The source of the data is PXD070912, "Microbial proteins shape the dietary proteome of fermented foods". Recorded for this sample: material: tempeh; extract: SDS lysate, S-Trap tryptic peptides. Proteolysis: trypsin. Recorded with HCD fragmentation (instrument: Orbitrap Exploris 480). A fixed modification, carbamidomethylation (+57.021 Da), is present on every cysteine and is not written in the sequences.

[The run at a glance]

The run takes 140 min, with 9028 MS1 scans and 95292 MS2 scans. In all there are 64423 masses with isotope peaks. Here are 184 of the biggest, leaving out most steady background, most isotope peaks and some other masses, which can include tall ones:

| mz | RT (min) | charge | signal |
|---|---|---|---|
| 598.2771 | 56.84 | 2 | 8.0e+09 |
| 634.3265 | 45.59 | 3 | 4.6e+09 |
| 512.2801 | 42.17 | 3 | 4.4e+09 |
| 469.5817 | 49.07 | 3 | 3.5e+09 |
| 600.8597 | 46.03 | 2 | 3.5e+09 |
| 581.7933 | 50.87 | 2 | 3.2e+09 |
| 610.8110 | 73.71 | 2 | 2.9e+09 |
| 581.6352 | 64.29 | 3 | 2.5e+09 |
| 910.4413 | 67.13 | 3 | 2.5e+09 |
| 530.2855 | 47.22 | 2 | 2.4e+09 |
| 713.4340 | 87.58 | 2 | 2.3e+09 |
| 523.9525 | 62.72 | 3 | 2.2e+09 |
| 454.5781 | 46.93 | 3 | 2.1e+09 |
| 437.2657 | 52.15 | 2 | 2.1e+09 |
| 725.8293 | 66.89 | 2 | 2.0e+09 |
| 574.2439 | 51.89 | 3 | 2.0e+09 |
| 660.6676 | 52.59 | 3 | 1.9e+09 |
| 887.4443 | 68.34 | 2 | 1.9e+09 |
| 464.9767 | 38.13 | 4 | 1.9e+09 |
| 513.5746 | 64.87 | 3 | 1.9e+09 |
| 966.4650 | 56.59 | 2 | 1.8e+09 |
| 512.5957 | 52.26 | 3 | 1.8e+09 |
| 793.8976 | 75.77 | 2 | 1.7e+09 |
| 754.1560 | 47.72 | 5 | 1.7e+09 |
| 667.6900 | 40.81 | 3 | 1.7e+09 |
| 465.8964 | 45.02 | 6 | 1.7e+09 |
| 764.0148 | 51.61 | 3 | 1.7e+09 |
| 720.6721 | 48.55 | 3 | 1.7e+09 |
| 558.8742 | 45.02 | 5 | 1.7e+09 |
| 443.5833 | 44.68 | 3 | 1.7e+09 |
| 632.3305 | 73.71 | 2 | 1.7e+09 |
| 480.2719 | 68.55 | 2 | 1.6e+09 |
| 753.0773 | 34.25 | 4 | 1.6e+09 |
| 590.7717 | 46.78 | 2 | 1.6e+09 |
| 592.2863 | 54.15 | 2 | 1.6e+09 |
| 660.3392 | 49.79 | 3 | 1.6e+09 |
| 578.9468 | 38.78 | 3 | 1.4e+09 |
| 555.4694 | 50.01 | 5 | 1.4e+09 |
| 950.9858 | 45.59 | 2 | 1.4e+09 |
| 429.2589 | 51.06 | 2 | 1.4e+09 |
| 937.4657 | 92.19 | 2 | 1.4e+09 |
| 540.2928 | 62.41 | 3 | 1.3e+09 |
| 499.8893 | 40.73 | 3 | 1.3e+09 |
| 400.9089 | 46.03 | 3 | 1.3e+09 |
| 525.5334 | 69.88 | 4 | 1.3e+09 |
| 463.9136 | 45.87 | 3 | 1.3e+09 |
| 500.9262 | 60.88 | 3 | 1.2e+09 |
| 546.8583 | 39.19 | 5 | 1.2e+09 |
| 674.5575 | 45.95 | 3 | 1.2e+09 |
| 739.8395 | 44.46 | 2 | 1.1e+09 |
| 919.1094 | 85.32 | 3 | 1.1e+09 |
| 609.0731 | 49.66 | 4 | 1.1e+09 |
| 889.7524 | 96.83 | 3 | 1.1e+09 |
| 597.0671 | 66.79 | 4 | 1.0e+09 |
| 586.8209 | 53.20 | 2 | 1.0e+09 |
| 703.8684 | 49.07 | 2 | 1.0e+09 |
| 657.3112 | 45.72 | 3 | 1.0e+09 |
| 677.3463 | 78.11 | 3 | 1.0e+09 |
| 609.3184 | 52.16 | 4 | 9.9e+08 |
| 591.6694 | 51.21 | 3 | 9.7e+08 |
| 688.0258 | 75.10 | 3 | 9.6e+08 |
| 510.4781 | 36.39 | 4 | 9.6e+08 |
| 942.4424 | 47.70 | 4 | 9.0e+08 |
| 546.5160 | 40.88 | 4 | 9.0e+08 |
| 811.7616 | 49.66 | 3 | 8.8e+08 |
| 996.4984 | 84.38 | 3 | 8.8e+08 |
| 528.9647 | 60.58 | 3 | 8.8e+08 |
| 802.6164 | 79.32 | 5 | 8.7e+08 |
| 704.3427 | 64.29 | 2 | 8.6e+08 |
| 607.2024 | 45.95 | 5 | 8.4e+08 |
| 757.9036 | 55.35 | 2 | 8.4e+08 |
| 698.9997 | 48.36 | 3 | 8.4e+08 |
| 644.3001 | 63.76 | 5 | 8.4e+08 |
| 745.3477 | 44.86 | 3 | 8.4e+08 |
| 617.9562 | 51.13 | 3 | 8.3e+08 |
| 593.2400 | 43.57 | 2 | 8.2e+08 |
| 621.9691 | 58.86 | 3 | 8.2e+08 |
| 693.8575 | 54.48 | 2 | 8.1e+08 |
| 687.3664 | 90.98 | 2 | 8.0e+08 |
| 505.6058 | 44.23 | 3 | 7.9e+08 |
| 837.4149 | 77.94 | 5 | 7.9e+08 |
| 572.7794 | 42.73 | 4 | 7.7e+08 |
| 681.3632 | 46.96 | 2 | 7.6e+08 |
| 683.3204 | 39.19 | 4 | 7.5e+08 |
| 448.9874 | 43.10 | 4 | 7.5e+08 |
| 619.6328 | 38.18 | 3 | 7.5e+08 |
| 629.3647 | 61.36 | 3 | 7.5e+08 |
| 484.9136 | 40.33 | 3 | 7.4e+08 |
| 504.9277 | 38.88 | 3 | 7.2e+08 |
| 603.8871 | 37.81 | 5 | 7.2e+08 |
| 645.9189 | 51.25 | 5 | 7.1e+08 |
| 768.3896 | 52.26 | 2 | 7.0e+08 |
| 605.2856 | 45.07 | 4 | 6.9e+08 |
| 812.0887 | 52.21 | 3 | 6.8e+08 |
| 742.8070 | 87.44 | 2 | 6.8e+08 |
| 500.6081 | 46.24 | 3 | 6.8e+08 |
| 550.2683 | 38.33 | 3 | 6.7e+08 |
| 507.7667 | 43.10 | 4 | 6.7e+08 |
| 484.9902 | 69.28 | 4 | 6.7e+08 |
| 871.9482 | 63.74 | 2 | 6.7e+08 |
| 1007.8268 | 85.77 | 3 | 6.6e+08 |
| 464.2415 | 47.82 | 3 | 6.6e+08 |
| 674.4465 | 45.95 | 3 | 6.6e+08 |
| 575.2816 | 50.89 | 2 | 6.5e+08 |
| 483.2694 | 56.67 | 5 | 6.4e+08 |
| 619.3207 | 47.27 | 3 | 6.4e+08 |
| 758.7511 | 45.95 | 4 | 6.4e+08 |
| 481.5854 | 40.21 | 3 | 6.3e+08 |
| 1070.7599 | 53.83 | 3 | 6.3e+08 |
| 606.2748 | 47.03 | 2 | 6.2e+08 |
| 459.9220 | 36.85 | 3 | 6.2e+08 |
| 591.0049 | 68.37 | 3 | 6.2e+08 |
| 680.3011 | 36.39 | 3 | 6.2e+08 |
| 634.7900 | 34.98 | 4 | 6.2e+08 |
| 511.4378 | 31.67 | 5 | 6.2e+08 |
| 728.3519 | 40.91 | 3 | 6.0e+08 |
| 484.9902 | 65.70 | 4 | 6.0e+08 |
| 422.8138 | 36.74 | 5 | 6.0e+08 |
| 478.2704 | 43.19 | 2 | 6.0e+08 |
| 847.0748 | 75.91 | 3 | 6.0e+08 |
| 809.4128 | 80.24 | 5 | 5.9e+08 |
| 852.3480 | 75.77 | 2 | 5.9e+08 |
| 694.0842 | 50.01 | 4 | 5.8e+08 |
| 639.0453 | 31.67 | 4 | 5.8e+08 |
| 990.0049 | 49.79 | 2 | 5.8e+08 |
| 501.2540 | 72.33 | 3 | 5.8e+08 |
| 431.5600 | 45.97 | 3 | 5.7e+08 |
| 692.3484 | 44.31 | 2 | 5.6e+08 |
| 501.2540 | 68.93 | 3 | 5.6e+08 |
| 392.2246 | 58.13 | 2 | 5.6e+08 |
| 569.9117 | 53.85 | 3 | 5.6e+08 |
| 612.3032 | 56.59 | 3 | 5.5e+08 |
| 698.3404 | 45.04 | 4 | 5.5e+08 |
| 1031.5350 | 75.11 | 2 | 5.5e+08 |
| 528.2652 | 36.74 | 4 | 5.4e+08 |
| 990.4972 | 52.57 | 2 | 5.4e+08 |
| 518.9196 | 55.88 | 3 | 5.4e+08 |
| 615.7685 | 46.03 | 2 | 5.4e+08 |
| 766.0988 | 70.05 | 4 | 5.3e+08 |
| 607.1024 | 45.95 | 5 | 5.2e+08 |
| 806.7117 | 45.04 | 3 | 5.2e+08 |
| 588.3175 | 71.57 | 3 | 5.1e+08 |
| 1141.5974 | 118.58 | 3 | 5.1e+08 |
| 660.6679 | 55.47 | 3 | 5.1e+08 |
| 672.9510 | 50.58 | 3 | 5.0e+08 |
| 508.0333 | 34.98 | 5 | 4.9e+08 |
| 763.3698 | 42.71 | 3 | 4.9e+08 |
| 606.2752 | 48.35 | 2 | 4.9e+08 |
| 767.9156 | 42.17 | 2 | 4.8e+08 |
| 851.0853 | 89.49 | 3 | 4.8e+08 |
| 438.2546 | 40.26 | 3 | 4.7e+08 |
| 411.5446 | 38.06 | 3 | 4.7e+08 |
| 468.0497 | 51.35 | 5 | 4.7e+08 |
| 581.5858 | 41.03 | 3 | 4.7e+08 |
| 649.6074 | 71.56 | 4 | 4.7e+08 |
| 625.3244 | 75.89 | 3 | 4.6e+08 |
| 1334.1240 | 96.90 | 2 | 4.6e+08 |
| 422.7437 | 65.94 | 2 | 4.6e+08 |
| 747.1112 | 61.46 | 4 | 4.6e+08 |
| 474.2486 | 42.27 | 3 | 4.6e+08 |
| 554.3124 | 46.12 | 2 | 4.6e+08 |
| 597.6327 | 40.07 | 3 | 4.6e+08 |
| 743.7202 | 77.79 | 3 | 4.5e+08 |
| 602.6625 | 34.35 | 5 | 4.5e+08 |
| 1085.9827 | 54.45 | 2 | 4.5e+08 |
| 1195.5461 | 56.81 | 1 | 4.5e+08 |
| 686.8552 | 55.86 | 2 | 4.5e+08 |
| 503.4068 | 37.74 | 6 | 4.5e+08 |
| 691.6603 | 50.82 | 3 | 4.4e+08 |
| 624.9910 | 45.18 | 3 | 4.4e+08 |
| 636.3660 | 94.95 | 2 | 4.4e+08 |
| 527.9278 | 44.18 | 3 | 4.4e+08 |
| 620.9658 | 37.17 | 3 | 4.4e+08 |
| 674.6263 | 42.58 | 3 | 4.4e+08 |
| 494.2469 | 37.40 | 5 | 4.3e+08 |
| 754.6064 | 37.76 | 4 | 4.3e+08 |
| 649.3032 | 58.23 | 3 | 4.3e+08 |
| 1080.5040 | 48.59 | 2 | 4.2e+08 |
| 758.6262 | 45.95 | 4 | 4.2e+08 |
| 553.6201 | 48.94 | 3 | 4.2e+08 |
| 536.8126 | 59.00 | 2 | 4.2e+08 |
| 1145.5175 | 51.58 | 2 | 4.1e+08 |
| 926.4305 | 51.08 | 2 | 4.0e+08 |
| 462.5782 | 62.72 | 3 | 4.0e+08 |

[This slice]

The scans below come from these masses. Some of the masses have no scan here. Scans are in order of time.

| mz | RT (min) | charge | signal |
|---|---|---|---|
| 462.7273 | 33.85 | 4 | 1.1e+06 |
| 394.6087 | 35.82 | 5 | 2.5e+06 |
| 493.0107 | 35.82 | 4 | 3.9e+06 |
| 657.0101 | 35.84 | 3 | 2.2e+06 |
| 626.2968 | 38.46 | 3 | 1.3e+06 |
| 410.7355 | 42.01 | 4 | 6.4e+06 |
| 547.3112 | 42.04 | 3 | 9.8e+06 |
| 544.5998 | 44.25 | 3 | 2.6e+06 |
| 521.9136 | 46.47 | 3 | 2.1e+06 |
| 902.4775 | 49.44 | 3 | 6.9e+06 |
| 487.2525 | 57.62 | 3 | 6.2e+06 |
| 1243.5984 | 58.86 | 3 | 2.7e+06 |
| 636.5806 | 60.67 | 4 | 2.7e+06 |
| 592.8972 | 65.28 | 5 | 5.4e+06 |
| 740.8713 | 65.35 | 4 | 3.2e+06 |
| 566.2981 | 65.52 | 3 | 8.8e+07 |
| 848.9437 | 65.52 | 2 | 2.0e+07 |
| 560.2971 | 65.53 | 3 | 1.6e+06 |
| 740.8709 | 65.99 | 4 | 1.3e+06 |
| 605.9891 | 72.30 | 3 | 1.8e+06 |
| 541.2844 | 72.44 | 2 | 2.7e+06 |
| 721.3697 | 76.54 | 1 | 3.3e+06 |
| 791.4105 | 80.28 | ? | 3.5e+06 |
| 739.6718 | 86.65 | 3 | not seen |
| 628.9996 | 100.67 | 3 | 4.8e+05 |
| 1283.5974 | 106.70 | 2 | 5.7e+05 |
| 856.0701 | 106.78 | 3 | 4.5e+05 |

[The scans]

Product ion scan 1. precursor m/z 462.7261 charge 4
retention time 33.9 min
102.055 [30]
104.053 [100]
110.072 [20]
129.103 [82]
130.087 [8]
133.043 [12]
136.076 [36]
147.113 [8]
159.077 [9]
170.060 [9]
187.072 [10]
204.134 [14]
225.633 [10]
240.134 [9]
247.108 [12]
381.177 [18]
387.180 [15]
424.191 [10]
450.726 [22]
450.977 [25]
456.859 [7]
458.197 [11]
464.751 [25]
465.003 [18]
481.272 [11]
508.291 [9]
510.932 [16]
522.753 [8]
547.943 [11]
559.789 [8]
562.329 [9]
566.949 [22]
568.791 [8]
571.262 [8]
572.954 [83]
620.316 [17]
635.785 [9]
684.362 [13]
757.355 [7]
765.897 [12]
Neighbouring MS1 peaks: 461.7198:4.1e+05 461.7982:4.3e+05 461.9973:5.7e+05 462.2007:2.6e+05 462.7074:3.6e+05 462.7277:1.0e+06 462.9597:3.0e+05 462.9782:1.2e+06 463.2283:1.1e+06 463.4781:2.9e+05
Best hit: MGEYKDYAAEKTKEGK
Probability correct: 99%
Annotation: 102.055 = imm E, 104.053 = imm M, 129.103 = y1-18, 130.087 = y1-17, 136.076 = imm Y, 147.113 = y1, 159.077 = int GE-28, 187.072 = int GE, 204.134 = y2, 481.272 = y9^2+, 510.932 = y13^3+, 572.954 = y15^3+, 620.316 = y11^2+, 684.362 = y12^2+, 765.897 = y13^2+

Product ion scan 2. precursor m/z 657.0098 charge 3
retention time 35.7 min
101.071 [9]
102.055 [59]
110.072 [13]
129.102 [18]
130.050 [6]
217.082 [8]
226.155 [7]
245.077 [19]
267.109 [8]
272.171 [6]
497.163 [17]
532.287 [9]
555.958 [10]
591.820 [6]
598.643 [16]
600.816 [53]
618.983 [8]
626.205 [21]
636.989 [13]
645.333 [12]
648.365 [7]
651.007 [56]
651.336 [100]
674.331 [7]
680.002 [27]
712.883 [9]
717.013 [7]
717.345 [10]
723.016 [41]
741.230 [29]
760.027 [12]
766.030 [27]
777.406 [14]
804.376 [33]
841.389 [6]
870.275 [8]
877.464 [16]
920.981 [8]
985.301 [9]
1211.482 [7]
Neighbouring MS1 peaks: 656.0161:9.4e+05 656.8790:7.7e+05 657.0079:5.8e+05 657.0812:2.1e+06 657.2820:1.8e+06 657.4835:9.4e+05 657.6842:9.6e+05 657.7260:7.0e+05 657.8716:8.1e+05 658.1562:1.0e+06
Best hit: QSSLEEISKHRAEAQQK
Probability correct: 90%
Annotation: 101.071 = a1, 102.055 = imm E, 110.072 = imm H, 129.102 = y1-18, 591.820 = y10^2+, 648.365 = y11^2+, 651.007 = p-18^3+, 651.336 = p-17^3+, 712.883 = y12^2+, 777.406 = y13^2+, 877.464 = y15^2+, 920.981 = y16^2+

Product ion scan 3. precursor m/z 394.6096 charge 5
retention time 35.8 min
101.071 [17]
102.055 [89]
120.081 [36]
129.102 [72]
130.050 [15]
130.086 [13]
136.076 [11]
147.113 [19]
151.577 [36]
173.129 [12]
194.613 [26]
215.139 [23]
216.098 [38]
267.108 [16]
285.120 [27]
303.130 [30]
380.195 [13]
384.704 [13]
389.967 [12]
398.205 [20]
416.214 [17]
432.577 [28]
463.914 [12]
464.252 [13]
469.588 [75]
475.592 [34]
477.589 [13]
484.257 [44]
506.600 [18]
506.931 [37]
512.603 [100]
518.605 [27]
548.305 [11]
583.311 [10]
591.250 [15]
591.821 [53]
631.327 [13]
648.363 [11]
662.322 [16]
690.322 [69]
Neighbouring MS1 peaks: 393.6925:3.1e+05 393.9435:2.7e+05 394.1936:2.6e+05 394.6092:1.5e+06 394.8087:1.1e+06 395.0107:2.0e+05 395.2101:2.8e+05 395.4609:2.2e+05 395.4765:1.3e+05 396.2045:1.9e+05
Best hit: QSSLEEISKHRAEAQQK
Probability correct: 98%
Annotation: 101.071 = a1, 102.055 = imm E, 129.102 = y1-18, 130.086 = y1-17, 147.113 = y1, 216.098 = b2, 285.120 = b3-18, 303.130 = b3, 398.205 = b4-18, 416.214 = b4, 432.577 = y11^3+, 475.592 = y12^3+, 484.257 = y8^2+, 518.605 = y13^3+, 548.305 = y9^2+, 583.311 = y10-17^2+, 591.821 = y10^2+, 648.363 = y11^2+

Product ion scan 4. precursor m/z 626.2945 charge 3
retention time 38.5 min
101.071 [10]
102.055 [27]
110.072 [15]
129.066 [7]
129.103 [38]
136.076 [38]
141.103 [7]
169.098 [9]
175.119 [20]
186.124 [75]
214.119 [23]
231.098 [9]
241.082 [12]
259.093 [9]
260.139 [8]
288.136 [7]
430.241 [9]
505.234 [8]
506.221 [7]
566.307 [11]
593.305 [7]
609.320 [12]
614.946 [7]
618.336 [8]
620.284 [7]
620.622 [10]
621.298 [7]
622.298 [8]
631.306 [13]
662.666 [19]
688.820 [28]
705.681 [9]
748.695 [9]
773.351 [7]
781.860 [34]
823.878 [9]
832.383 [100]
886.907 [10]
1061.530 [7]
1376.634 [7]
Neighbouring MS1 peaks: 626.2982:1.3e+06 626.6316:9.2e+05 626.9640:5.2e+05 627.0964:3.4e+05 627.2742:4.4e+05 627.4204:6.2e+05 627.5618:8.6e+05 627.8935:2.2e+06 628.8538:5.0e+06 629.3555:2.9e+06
Best hit: NVTWDAEEEEENKKR
Probability correct: 90%
Annotation: 102.055 = imm E, 175.119 = y1, 186.124 = a2, 214.119 = b2, 231.098 = int EE-28, 241.082 = int EE-18, 259.093 = int EE, 260.139 = int TW-28, 288.136 = int TW, 620.622 = p-17^3+, 622.298 = y10-18^2+, 631.306 = y10^2+, 688.820 = y11^2+, 773.351 = y12-17^2+, 781.860 = y12^2+, 823.878 = y13-17^2+, 832.383 = y13^2+, 1061.530 = y8, 1376.634 = y11

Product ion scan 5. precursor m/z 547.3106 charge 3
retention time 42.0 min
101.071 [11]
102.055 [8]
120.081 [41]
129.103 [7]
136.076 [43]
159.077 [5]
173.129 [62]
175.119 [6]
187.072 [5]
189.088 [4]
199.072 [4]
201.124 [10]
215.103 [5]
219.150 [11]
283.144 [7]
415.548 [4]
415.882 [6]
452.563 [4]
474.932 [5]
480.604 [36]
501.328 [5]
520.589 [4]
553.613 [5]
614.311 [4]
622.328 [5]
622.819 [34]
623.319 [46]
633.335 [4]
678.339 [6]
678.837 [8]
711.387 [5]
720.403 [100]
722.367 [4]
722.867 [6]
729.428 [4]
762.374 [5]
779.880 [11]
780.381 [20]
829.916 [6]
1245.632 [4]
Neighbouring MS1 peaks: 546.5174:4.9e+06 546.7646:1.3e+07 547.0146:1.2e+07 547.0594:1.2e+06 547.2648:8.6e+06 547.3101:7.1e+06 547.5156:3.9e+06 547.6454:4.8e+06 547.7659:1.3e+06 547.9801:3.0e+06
Best hit: SIPVRKDDEVQVVR
Probability correct: 60%
Annotation: 101.071 = imm Q, 102.055 = imm E, 173.129 = a2, 175.119 = y1, 201.124 = b2, 480.604 = y12^3+, 711.387 = y12-18^2+, 720.403 = y12^2+, 729.428 = y6

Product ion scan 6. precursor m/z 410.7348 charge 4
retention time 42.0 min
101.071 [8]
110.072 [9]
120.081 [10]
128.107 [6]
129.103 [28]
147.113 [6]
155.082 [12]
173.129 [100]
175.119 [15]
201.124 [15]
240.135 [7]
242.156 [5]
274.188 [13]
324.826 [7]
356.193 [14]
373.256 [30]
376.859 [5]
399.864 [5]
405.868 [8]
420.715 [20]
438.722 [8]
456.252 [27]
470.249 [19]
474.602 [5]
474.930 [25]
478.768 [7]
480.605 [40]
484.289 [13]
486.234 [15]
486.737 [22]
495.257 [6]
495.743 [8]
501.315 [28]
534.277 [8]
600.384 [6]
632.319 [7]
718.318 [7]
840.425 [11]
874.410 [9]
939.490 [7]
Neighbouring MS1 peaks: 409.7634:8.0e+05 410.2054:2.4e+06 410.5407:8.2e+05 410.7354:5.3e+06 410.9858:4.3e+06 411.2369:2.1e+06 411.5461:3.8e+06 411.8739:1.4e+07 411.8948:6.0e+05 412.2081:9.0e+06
Best hit: SIPVRKDDEVQVVR
Probability correct: 99%
Annotation: 101.071 = imm Q, 173.129 = a2, 175.119 = y1, 201.124 = b2, 274.188 = y2, 373.256 = y3, 456.252 = b8^2+, 480.605 = y12^3+, 484.289 = y4-17, 501.315 = y4, 600.384 = y5

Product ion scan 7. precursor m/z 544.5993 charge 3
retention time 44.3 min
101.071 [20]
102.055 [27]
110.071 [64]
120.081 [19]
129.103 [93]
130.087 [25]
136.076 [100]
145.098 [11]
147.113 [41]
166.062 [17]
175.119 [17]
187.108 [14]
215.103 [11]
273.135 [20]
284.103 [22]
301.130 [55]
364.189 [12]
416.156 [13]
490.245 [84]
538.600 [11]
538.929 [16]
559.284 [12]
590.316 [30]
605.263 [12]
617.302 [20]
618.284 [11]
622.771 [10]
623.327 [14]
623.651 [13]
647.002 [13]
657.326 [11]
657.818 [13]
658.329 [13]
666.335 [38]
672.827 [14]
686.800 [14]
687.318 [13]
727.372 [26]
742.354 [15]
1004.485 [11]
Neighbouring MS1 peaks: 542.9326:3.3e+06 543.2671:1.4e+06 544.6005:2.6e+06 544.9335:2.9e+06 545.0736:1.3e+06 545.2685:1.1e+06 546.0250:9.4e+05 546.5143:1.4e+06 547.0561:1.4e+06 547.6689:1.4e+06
Best hit: YHDVLNYHSDQIK
Probability correct: 99%
Annotation: 101.071 = imm Q, 110.071 = imm H, 129.103 = y1-18, 130.087 = y1-17, 136.076 = imm Y, 147.113 = y1, 187.108 = int DV-28, 215.103 = int DV, 273.135 = a2, 301.130 = b2, 364.189 = y6^2+, 416.156 = b3, 490.245 = y12^3+, 538.600 = p-18^3+, 538.929 = p-17^3+, 559.284 = y9^2+, 590.316 = y5, 622.771 = b10^2+, 657.326 = y11-18^2+, 657.818 = y11-17^2+, 666.335 = y11^2+, 686.800 = b11^2+, 727.372 = y6, 742.354 = b6, 1004.485 = y8

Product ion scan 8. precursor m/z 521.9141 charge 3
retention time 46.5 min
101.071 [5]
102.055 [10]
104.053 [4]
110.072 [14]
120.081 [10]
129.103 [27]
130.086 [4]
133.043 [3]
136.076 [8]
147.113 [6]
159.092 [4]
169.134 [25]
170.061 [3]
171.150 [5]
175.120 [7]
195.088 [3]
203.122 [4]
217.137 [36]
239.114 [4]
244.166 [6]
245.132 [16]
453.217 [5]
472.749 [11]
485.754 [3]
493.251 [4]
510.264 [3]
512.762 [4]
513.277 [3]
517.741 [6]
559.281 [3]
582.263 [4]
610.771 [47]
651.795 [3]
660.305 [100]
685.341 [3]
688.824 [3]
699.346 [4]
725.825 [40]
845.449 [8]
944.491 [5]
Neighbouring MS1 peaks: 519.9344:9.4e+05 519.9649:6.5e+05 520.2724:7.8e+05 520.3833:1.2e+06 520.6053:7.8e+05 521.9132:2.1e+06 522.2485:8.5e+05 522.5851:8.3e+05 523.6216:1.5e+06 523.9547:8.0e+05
Best hit: IMVGEEAEEMRNR
Probability correct: 99%
Annotation: 102.055 = imm E, 104.053 = imm M, 175.120 = y1, 217.137 = a2, 245.132 = b2, 453.217 = y7^2+, 517.741 = y8^2+, 559.281 = y4-17, 582.263 = y9^2+, 610.771 = y10^2+, 651.795 = y11-17^2+, 660.305 = y11^2+, 725.825 = y12^2+

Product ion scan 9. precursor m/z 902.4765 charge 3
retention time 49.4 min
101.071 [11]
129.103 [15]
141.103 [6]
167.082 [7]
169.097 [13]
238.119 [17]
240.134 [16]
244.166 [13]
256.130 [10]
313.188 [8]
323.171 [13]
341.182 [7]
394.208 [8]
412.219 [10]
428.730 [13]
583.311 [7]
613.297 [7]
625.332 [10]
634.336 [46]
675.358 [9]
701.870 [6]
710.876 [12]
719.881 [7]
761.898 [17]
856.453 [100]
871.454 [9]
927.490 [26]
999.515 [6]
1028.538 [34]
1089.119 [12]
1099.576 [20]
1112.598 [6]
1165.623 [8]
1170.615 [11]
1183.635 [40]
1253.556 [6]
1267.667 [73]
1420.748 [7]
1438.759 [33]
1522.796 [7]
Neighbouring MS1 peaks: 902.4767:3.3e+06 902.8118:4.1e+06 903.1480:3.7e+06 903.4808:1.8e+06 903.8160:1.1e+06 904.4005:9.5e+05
Best hit: LAQGPIDKTSTAPSAPAATAPQSTQAPK
Probability correct: 90%
Annotation: 101.071 = imm Q, 129.103 = y1-18, 141.103 = int AP-28, 169.097 = int AP, 238.119 = int APS-18, 240.134 = int APA, 244.166 = y2, 256.130 = int APS, 313.188 = b3, 341.182 = int PAAT, 412.219 = int PAATA, 428.730 = y8^2+, 583.311 = b12-18^2+, 613.297 = int PQSTQA, 625.332 = y13-18^2+, 634.336 = y13^2+, 675.358 = b14-18^2+, 710.876 = b15-18^2+, 719.881 = b15^2+, 761.898 = y16^2+, 856.453 = y8, 927.490 = y9, 1028.538 = y10, 1099.576 = y11, 1112.598 = b11, 1165.623 = b12-18, 1170.615 = y12, 1183.635 = b12, 1267.667 = y13, 1420.748 = b15-18, 1438.759 = b15, 1522.796 = y16

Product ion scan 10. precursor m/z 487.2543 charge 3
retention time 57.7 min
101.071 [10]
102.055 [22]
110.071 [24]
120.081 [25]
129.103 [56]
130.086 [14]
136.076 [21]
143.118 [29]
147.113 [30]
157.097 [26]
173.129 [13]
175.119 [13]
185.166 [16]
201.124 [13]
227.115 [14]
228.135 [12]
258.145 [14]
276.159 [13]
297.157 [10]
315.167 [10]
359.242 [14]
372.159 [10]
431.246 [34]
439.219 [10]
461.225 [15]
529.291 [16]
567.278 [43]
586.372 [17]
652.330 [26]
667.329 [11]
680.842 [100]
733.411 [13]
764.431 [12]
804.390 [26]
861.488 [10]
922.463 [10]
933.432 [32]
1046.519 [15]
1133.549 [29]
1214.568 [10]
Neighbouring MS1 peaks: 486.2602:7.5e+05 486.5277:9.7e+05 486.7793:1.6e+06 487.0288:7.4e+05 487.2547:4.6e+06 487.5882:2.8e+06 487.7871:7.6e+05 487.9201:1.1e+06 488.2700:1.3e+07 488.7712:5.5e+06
Best hit: VGGLQDLIECVEK
Probability correct: 75%
Annotation: 101.071 = imm Q, 102.055 = imm E, 129.103 = a2, 130.086 = y1-17, 147.113 = y1, 157.097 = b2, 228.135 = int GGL, 258.145 = y2-18, 276.159 = y2, 567.278 = y9^2+, 652.330 = y11^2+, 680.842 = y12^2+, 1133.549 = y9

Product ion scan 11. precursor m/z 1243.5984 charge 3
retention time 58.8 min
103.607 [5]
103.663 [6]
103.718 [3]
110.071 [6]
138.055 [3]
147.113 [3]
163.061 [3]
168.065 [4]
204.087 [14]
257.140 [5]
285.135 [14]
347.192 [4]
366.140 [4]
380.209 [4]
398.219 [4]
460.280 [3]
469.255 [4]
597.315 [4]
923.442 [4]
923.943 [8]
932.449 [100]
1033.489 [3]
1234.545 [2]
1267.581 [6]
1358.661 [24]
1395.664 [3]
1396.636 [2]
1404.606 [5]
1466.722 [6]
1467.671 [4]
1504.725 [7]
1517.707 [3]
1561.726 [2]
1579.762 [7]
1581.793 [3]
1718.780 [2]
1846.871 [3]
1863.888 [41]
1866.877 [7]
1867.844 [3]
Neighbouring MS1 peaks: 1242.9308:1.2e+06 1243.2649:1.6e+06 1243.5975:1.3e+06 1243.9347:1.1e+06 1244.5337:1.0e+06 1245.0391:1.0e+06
Best hit: no confident match

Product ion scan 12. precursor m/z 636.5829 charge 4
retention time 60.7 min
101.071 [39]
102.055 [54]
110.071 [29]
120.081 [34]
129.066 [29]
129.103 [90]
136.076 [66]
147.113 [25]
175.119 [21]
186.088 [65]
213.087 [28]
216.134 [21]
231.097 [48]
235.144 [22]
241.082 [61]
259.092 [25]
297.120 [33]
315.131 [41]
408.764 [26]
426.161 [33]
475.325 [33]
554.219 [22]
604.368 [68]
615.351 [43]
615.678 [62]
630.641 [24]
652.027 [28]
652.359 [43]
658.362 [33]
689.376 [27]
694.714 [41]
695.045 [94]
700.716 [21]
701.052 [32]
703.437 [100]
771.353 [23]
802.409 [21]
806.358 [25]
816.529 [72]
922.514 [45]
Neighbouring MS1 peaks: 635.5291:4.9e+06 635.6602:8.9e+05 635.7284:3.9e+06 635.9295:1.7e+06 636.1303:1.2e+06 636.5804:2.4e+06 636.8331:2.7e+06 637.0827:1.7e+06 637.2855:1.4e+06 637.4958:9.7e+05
Best hit: EEGQQQGEERLQESVIVEISKK
Probability correct: 90%
Annotation: 101.071 = imm Q, 102.055 = a1, 129.103 = y1-18, 147.113 = y1, 186.088 = int GQ, 216.134 = int SK, 231.097 = a2, 241.082 = b2-18, 259.092 = b2, 297.120 = int EGQ-18, 315.131 = int EGQ, 408.764 = y7^2+, 426.161 = b4-18, 475.325 = y4, 554.219 = b5-18, 604.368 = y5, 615.351 = y16^3+, 700.716 = y18^3+, 701.052 = y18^3+ iso1, 703.437 = y6, 771.353 = b13^2+, 806.358 = b14-17^2+, 816.529 = y7, 922.514 = y16^2+

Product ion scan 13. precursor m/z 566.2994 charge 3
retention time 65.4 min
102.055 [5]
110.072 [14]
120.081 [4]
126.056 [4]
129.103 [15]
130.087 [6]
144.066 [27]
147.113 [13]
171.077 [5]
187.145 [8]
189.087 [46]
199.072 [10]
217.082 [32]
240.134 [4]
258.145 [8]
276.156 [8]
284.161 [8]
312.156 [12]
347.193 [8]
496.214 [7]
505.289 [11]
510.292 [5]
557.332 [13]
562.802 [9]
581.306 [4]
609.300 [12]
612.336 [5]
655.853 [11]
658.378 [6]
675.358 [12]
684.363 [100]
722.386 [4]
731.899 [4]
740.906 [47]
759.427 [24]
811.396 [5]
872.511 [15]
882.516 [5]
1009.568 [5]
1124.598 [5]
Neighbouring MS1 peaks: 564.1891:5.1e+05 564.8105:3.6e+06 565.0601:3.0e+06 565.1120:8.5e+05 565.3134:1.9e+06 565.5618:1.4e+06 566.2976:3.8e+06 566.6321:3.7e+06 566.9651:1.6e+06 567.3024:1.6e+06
Best hit: DTIGSVDHITTPLAEK
Probability correct: 99%
Annotation: 102.055 = imm E, 110.072 = imm H, 129.103 = y1-18, 130.087 = y1-17, 147.113 = y1, 189.087 = a2, 199.072 = b2-18, 217.082 = b2, 258.145 = y2-18, 276.156 = y2, 312.156 = b3-18, 347.193 = y3, 505.289 = y9^2+, 557.332 = y5, 562.802 = y10^2+, 612.336 = y11^2+, 655.853 = y12^2+, 658.378 = y6, 675.358 = y13-18^2+, 684.363 = y13^2+, 731.899 = y14-18^2+, 740.906 = y14^2+, 759.427 = y7, 872.511 = y8, 1009.568 = y9, 1124.598 = y10

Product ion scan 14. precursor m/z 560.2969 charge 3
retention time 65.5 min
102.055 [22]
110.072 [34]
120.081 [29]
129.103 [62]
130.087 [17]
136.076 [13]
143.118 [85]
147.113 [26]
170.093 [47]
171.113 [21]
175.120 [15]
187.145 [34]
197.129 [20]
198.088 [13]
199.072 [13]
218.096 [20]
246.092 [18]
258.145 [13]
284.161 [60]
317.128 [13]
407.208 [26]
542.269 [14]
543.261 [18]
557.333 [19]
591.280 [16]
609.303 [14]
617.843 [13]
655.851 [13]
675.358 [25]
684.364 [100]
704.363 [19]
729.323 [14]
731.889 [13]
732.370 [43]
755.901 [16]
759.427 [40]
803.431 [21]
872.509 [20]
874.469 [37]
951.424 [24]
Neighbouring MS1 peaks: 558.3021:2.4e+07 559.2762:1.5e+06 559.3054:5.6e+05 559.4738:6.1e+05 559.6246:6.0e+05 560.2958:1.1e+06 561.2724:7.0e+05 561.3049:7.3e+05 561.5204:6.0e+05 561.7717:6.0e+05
Best hit: DT[Dehydrated]IGSVDHITTPLAEK
Probability correct: 25%
Alternative assignments: D[Dehydrated]TIGSVDHITTPLAEK [10%]
Annotation under the best match: 102.055 = imm E, 110.072 = imm H, 129.103 = y1-18, 130.087 = y1-17, 147.113 = y1, 199.072 = b2, 258.145 = y2-18, 284.161 = a3, 557.333 = y5, 655.851 = y12^2+, 675.358 = y13-18^2+, 684.364 = y13^2+, 759.427 = y7, 872.509 = y8

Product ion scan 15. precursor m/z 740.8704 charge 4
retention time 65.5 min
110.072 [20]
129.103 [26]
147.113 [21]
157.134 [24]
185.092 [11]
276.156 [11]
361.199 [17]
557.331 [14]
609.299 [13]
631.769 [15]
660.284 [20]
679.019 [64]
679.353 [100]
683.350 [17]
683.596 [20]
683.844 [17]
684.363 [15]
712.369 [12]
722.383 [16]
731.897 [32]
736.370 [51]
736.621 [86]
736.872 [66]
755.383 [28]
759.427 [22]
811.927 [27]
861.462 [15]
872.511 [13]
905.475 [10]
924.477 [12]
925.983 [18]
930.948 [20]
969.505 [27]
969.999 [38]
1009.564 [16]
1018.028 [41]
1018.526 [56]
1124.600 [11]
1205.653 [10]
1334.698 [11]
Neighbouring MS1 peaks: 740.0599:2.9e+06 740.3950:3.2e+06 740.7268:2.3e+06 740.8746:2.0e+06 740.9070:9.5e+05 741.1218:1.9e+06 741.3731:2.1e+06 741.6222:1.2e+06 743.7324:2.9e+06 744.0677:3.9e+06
Best hit: ETHELGAHFESLADKVTDHAAANVVGNK
Probability correct: 60%
Annotation: 110.072 = imm H, 129.103 = y1-18, 147.113 = y1, 683.350 = y26^4+, 683.596 = y26^4+ iso1, 683.844 = y26^4+ iso2, 684.363 = y7-17, 736.370 = p-18^4+, 736.621 = p-17^4+, 736.872 = p-17^4+ iso1, 905.475 = y18^2+, 969.999 = y19^2+

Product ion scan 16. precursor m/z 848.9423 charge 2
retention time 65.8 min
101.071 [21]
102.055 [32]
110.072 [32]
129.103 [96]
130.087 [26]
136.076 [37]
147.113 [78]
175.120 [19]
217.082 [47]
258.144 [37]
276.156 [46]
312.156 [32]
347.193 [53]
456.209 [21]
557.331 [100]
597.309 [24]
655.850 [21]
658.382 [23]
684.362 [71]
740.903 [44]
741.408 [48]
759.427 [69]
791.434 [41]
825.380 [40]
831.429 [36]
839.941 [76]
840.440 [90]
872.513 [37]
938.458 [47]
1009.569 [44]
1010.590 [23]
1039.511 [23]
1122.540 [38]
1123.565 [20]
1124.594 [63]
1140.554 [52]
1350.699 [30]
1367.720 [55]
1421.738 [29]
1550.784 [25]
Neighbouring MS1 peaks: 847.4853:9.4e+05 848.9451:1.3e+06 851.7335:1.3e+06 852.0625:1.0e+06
The same neutral mass as scan 13, at another charge and at about the same time. Recurring here: that scan's y6, y7, y8, y9, y10, y12^2+, y13^2+ and y14^2+.
Best hit: DTIGSVDHITTPLAEK
Probability correct: 99%
Annotation: 102.055 = imm E, 110.072 = imm H, 129.103 = y1-18, 130.087 = y1-17, 147.113 = y1, 217.082 = b2, 258.144 = y2-18, 276.156 = y2, 312.156 = b3-18, 347.193 = y3, 456.209 = b5-18, 557.331 = y5, 655.850 = y12^2+, 658.382 = y6, 684.362 = y13^2+, 740.903 = y14^2+, 741.408 = y7-18, 759.427 = y7, 791.434 = y15^2+, 825.380 = b8, 839.941 = p-18^2+, 840.440 = p-17^2+, 872.513 = y8, 938.458 = b9, 1009.569 = y9, 1039.511 = b10, 1122.540 = b11-18, 1124.594 = y10, 1140.554 = b11, 1350.699 = b13, 1367.720 = y13, 1421.738 = b14, 1550.784 = b15

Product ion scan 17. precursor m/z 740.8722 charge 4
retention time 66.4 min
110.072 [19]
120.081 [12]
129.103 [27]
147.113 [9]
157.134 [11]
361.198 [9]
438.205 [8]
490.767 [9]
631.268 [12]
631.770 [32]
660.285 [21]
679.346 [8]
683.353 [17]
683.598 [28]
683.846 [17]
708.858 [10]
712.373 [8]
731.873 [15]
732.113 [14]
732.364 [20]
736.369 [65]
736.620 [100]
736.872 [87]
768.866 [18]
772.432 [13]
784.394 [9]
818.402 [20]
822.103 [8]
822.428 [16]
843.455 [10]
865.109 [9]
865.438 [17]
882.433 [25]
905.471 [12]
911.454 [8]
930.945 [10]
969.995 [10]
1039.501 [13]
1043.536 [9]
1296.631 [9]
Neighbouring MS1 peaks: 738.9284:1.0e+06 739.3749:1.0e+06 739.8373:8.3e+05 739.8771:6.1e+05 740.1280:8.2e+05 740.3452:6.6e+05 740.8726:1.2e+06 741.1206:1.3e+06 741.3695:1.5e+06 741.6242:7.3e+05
Best hit: ETHELGAHFESLADKVTDHAAANVVGNK
Probability correct: 90%
Annotation: 110.072 = imm H, 120.081 = imm F, 129.103 = y1-18, 147.113 = y1, 438.205 = b8^2+, 490.767 = y10^2+, 712.373 = y14^2+, 736.369 = p-18^4+, 736.620 = p-17^4+, 736.872 = p-17^4+ iso1, 772.432 = y8, 784.394 = y23^3+, 822.103 = y24^3+, 843.455 = y9, 865.109 = y25^3+, 865.438 = y25^3+ iso1, 905.471 = y18^2+, 969.995 = y19^2+, 1043.536 = y20^2+

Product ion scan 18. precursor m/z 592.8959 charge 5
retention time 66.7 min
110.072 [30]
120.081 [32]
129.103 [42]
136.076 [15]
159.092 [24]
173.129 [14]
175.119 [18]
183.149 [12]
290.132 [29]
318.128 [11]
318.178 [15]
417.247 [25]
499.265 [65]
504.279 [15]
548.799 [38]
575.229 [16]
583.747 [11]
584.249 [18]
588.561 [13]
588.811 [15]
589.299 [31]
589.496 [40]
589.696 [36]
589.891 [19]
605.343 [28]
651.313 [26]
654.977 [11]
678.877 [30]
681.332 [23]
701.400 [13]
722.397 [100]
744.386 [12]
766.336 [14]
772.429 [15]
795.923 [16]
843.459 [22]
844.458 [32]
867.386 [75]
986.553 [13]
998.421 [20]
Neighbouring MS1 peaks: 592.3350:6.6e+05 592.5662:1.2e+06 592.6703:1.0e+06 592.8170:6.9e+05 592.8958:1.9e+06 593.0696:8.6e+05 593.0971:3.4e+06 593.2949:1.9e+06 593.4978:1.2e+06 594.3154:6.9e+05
Best hit: ETHELGAHFESLADKVTDHAAANVVGNK
Probability correct: 60%
Annotation: 110.072 = imm H, 120.081 = imm F, 129.103 = y1-18, 318.178 = y3, 417.247 = y4, 589.299 = p-18^5+, 589.496 = p-17^5+, 589.696 = p-17^5+ iso1, 589.891 = p-17^5+ iso2, 701.400 = y7, 772.429 = y8, 843.459 = y9

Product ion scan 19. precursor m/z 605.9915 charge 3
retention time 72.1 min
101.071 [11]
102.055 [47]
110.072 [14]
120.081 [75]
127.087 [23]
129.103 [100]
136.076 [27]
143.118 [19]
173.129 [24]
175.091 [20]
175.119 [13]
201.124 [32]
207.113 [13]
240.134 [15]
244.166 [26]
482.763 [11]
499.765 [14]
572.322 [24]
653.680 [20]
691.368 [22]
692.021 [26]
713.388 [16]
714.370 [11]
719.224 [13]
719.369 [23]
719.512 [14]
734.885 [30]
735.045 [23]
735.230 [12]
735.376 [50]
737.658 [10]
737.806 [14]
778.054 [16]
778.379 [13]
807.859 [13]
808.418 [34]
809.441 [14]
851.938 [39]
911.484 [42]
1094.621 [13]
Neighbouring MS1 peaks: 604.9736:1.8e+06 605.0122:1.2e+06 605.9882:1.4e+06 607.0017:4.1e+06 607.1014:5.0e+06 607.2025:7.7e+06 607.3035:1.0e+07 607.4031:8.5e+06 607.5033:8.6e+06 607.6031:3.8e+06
Best hit: ISFSGIDGKPEDVLNPK
Probability correct: 90%
Annotation: 102.055 = imm E, 120.081 = imm F, 129.103 = y1-18, 173.129 = a2, 201.124 = b2, 244.166 = y2, 691.368 = y13^2+, 734.885 = y14^2+, 778.379 = b15-17^2+, 808.418 = y15^2+, 851.938 = y16^2+, 911.484 = y8

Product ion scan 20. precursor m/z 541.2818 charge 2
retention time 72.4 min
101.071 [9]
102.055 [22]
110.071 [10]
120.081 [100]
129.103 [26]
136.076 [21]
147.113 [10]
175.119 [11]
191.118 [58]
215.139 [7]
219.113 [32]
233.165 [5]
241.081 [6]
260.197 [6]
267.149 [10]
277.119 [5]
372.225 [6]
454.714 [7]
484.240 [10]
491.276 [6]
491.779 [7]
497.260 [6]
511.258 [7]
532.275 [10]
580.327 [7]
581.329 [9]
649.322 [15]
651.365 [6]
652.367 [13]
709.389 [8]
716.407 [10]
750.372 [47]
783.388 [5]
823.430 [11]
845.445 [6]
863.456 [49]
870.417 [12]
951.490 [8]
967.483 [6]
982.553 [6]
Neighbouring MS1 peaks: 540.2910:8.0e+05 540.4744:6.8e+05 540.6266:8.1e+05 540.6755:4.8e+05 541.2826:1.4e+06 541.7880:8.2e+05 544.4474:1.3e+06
Best hit: AFLTMEELK
Probability correct: 98%
Annotation: 102.055 = imm E, 120.081 = imm F, 129.103 = y1-18, 147.113 = y1, 191.118 = a2, 215.139 = int LT, 219.113 = b2, 260.197 = y2, 532.275 = p-18^2+, 649.322 = y5, 750.372 = y6, 845.445 = y7-18, 863.456 = y7

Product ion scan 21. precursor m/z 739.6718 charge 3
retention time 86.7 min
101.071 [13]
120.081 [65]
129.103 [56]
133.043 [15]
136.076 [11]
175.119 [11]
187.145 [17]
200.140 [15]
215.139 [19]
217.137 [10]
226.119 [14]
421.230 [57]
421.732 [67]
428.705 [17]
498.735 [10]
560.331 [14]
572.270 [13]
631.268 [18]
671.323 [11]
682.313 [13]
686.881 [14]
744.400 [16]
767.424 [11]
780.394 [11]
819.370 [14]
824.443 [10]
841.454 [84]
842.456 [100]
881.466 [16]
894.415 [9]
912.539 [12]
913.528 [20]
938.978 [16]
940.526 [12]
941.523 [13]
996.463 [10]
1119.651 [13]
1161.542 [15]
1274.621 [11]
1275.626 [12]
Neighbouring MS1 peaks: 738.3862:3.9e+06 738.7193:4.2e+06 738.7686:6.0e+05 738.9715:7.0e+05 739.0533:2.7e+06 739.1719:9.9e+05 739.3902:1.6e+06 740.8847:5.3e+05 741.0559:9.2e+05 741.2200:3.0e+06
Best hit: unidentified

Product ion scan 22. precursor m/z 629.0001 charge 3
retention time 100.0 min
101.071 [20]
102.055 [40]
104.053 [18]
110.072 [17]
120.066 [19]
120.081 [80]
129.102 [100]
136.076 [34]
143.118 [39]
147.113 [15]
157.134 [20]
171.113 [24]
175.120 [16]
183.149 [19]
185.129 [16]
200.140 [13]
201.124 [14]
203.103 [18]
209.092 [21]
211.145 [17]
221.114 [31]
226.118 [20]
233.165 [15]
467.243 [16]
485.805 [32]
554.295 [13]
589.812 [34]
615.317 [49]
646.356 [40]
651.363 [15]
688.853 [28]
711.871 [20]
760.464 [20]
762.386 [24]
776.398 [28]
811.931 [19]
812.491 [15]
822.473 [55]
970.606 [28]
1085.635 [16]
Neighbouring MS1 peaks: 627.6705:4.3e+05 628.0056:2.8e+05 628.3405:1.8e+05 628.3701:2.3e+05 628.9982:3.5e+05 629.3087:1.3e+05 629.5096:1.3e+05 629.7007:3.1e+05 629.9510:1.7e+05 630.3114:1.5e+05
Best hit: ALKTHN[Deamidated]GDIVGAIMELTT
Probability correct: 75%
Annotation: 102.055 = y1-18, 104.053 = imm M, 110.072 = imm H, 120.066 = y1, 157.134 = a2, 185.129 = b2, 203.103 = y2-18, 221.114 = y2, 467.243 = b9-18^2+, 554.295 = b11^2+, 589.812 = b12^2+, 646.356 = b13^2+, 711.871 = b14^2+, 776.398 = b15^2+

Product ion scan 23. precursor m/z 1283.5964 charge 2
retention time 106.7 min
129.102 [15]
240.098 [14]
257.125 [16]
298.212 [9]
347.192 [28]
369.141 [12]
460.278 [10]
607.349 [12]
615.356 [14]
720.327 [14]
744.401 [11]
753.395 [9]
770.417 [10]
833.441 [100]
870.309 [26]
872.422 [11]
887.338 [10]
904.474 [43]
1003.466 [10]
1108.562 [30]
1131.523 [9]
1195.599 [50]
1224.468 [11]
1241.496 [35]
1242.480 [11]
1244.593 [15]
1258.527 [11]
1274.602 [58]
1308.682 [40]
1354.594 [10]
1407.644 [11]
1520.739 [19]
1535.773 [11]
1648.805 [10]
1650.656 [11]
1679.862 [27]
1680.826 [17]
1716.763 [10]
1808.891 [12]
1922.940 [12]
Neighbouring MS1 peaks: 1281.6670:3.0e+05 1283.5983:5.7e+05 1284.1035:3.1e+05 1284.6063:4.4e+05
Best hit: QQEEENEGSNILSGFAPEFLKEA
Probability correct: 99%
Annotation: 240.098 = b2-17, 257.125 = b2, 347.192 = y3, 369.141 = b3-17, 460.278 = y4, 607.349 = y5, 833.441 = y7, 870.309 = b7-17, 887.338 = b7, 904.474 = y8, 1108.562 = y10, 1195.599 = y11, 1241.496 = b11-17, 1258.527 = b11, 1274.602 = p-18^2+, 1308.682 = y12, 1354.594 = b12-17, 1679.862 = y16, 1808.891 = y17, 1922.940 = y18

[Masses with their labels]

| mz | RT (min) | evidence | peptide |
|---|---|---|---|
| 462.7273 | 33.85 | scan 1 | MGEYKDYAAEKTKEGK |
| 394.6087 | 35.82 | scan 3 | QSSLEEISKHRAEAQQK |
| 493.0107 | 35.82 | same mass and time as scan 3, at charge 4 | QSSLEEISKHRAEAQQK |
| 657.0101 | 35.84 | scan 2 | QSSLEEISKHRAEAQQK |
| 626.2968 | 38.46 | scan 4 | NVTWDAEEEEENKKR |
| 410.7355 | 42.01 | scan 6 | SIPVRKDDEVQVVR |
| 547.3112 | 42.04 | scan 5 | SIPVRKDDEVQVVR (uncertain) |
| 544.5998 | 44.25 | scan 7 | YHDVLNYHSDQIK |
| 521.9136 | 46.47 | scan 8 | IMVGEEAEEMRNR |
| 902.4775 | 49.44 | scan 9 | LAQGPIDKTSTAPSAPAATAPQSTQAPK |
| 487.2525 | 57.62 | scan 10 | VGGLQDLIECVEK (uncertain) |
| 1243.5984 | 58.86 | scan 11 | unassigned |
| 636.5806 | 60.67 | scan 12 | EEGQQQGEERLQESVIVEISKK |
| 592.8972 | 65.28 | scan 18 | ETHELGAHFESLADKVTDHAAANVVGNK (uncertain) |
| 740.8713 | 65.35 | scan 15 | ETHELGAHFESLADKVTDHAAANVVGNK (uncertain) |
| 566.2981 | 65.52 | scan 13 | DTIGSVDHITTPLAEK |
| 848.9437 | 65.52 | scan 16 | DTIGSVDHITTPLAEK |
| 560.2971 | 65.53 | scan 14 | DT[Dehydrated]IGSVDHITTPLAEK (only a guess) |
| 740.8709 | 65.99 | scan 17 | ETHELGAHFESLADKVTDHAAANVVGNK |
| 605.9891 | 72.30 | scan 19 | ISFSGIDGKPEDVLNPK |
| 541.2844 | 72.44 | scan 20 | AFLTMEELK |
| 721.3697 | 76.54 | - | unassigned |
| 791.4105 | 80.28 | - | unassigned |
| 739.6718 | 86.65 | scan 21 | unassigned |
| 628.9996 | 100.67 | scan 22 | ALKTHN[Deamidated]GDIVGAIMELTT (uncertain) |
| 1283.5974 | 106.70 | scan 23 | QQEEENEGSNILSGFAPEFLKEA |
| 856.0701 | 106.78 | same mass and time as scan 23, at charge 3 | QQEEENEGSNILSGFAPEFLKEA |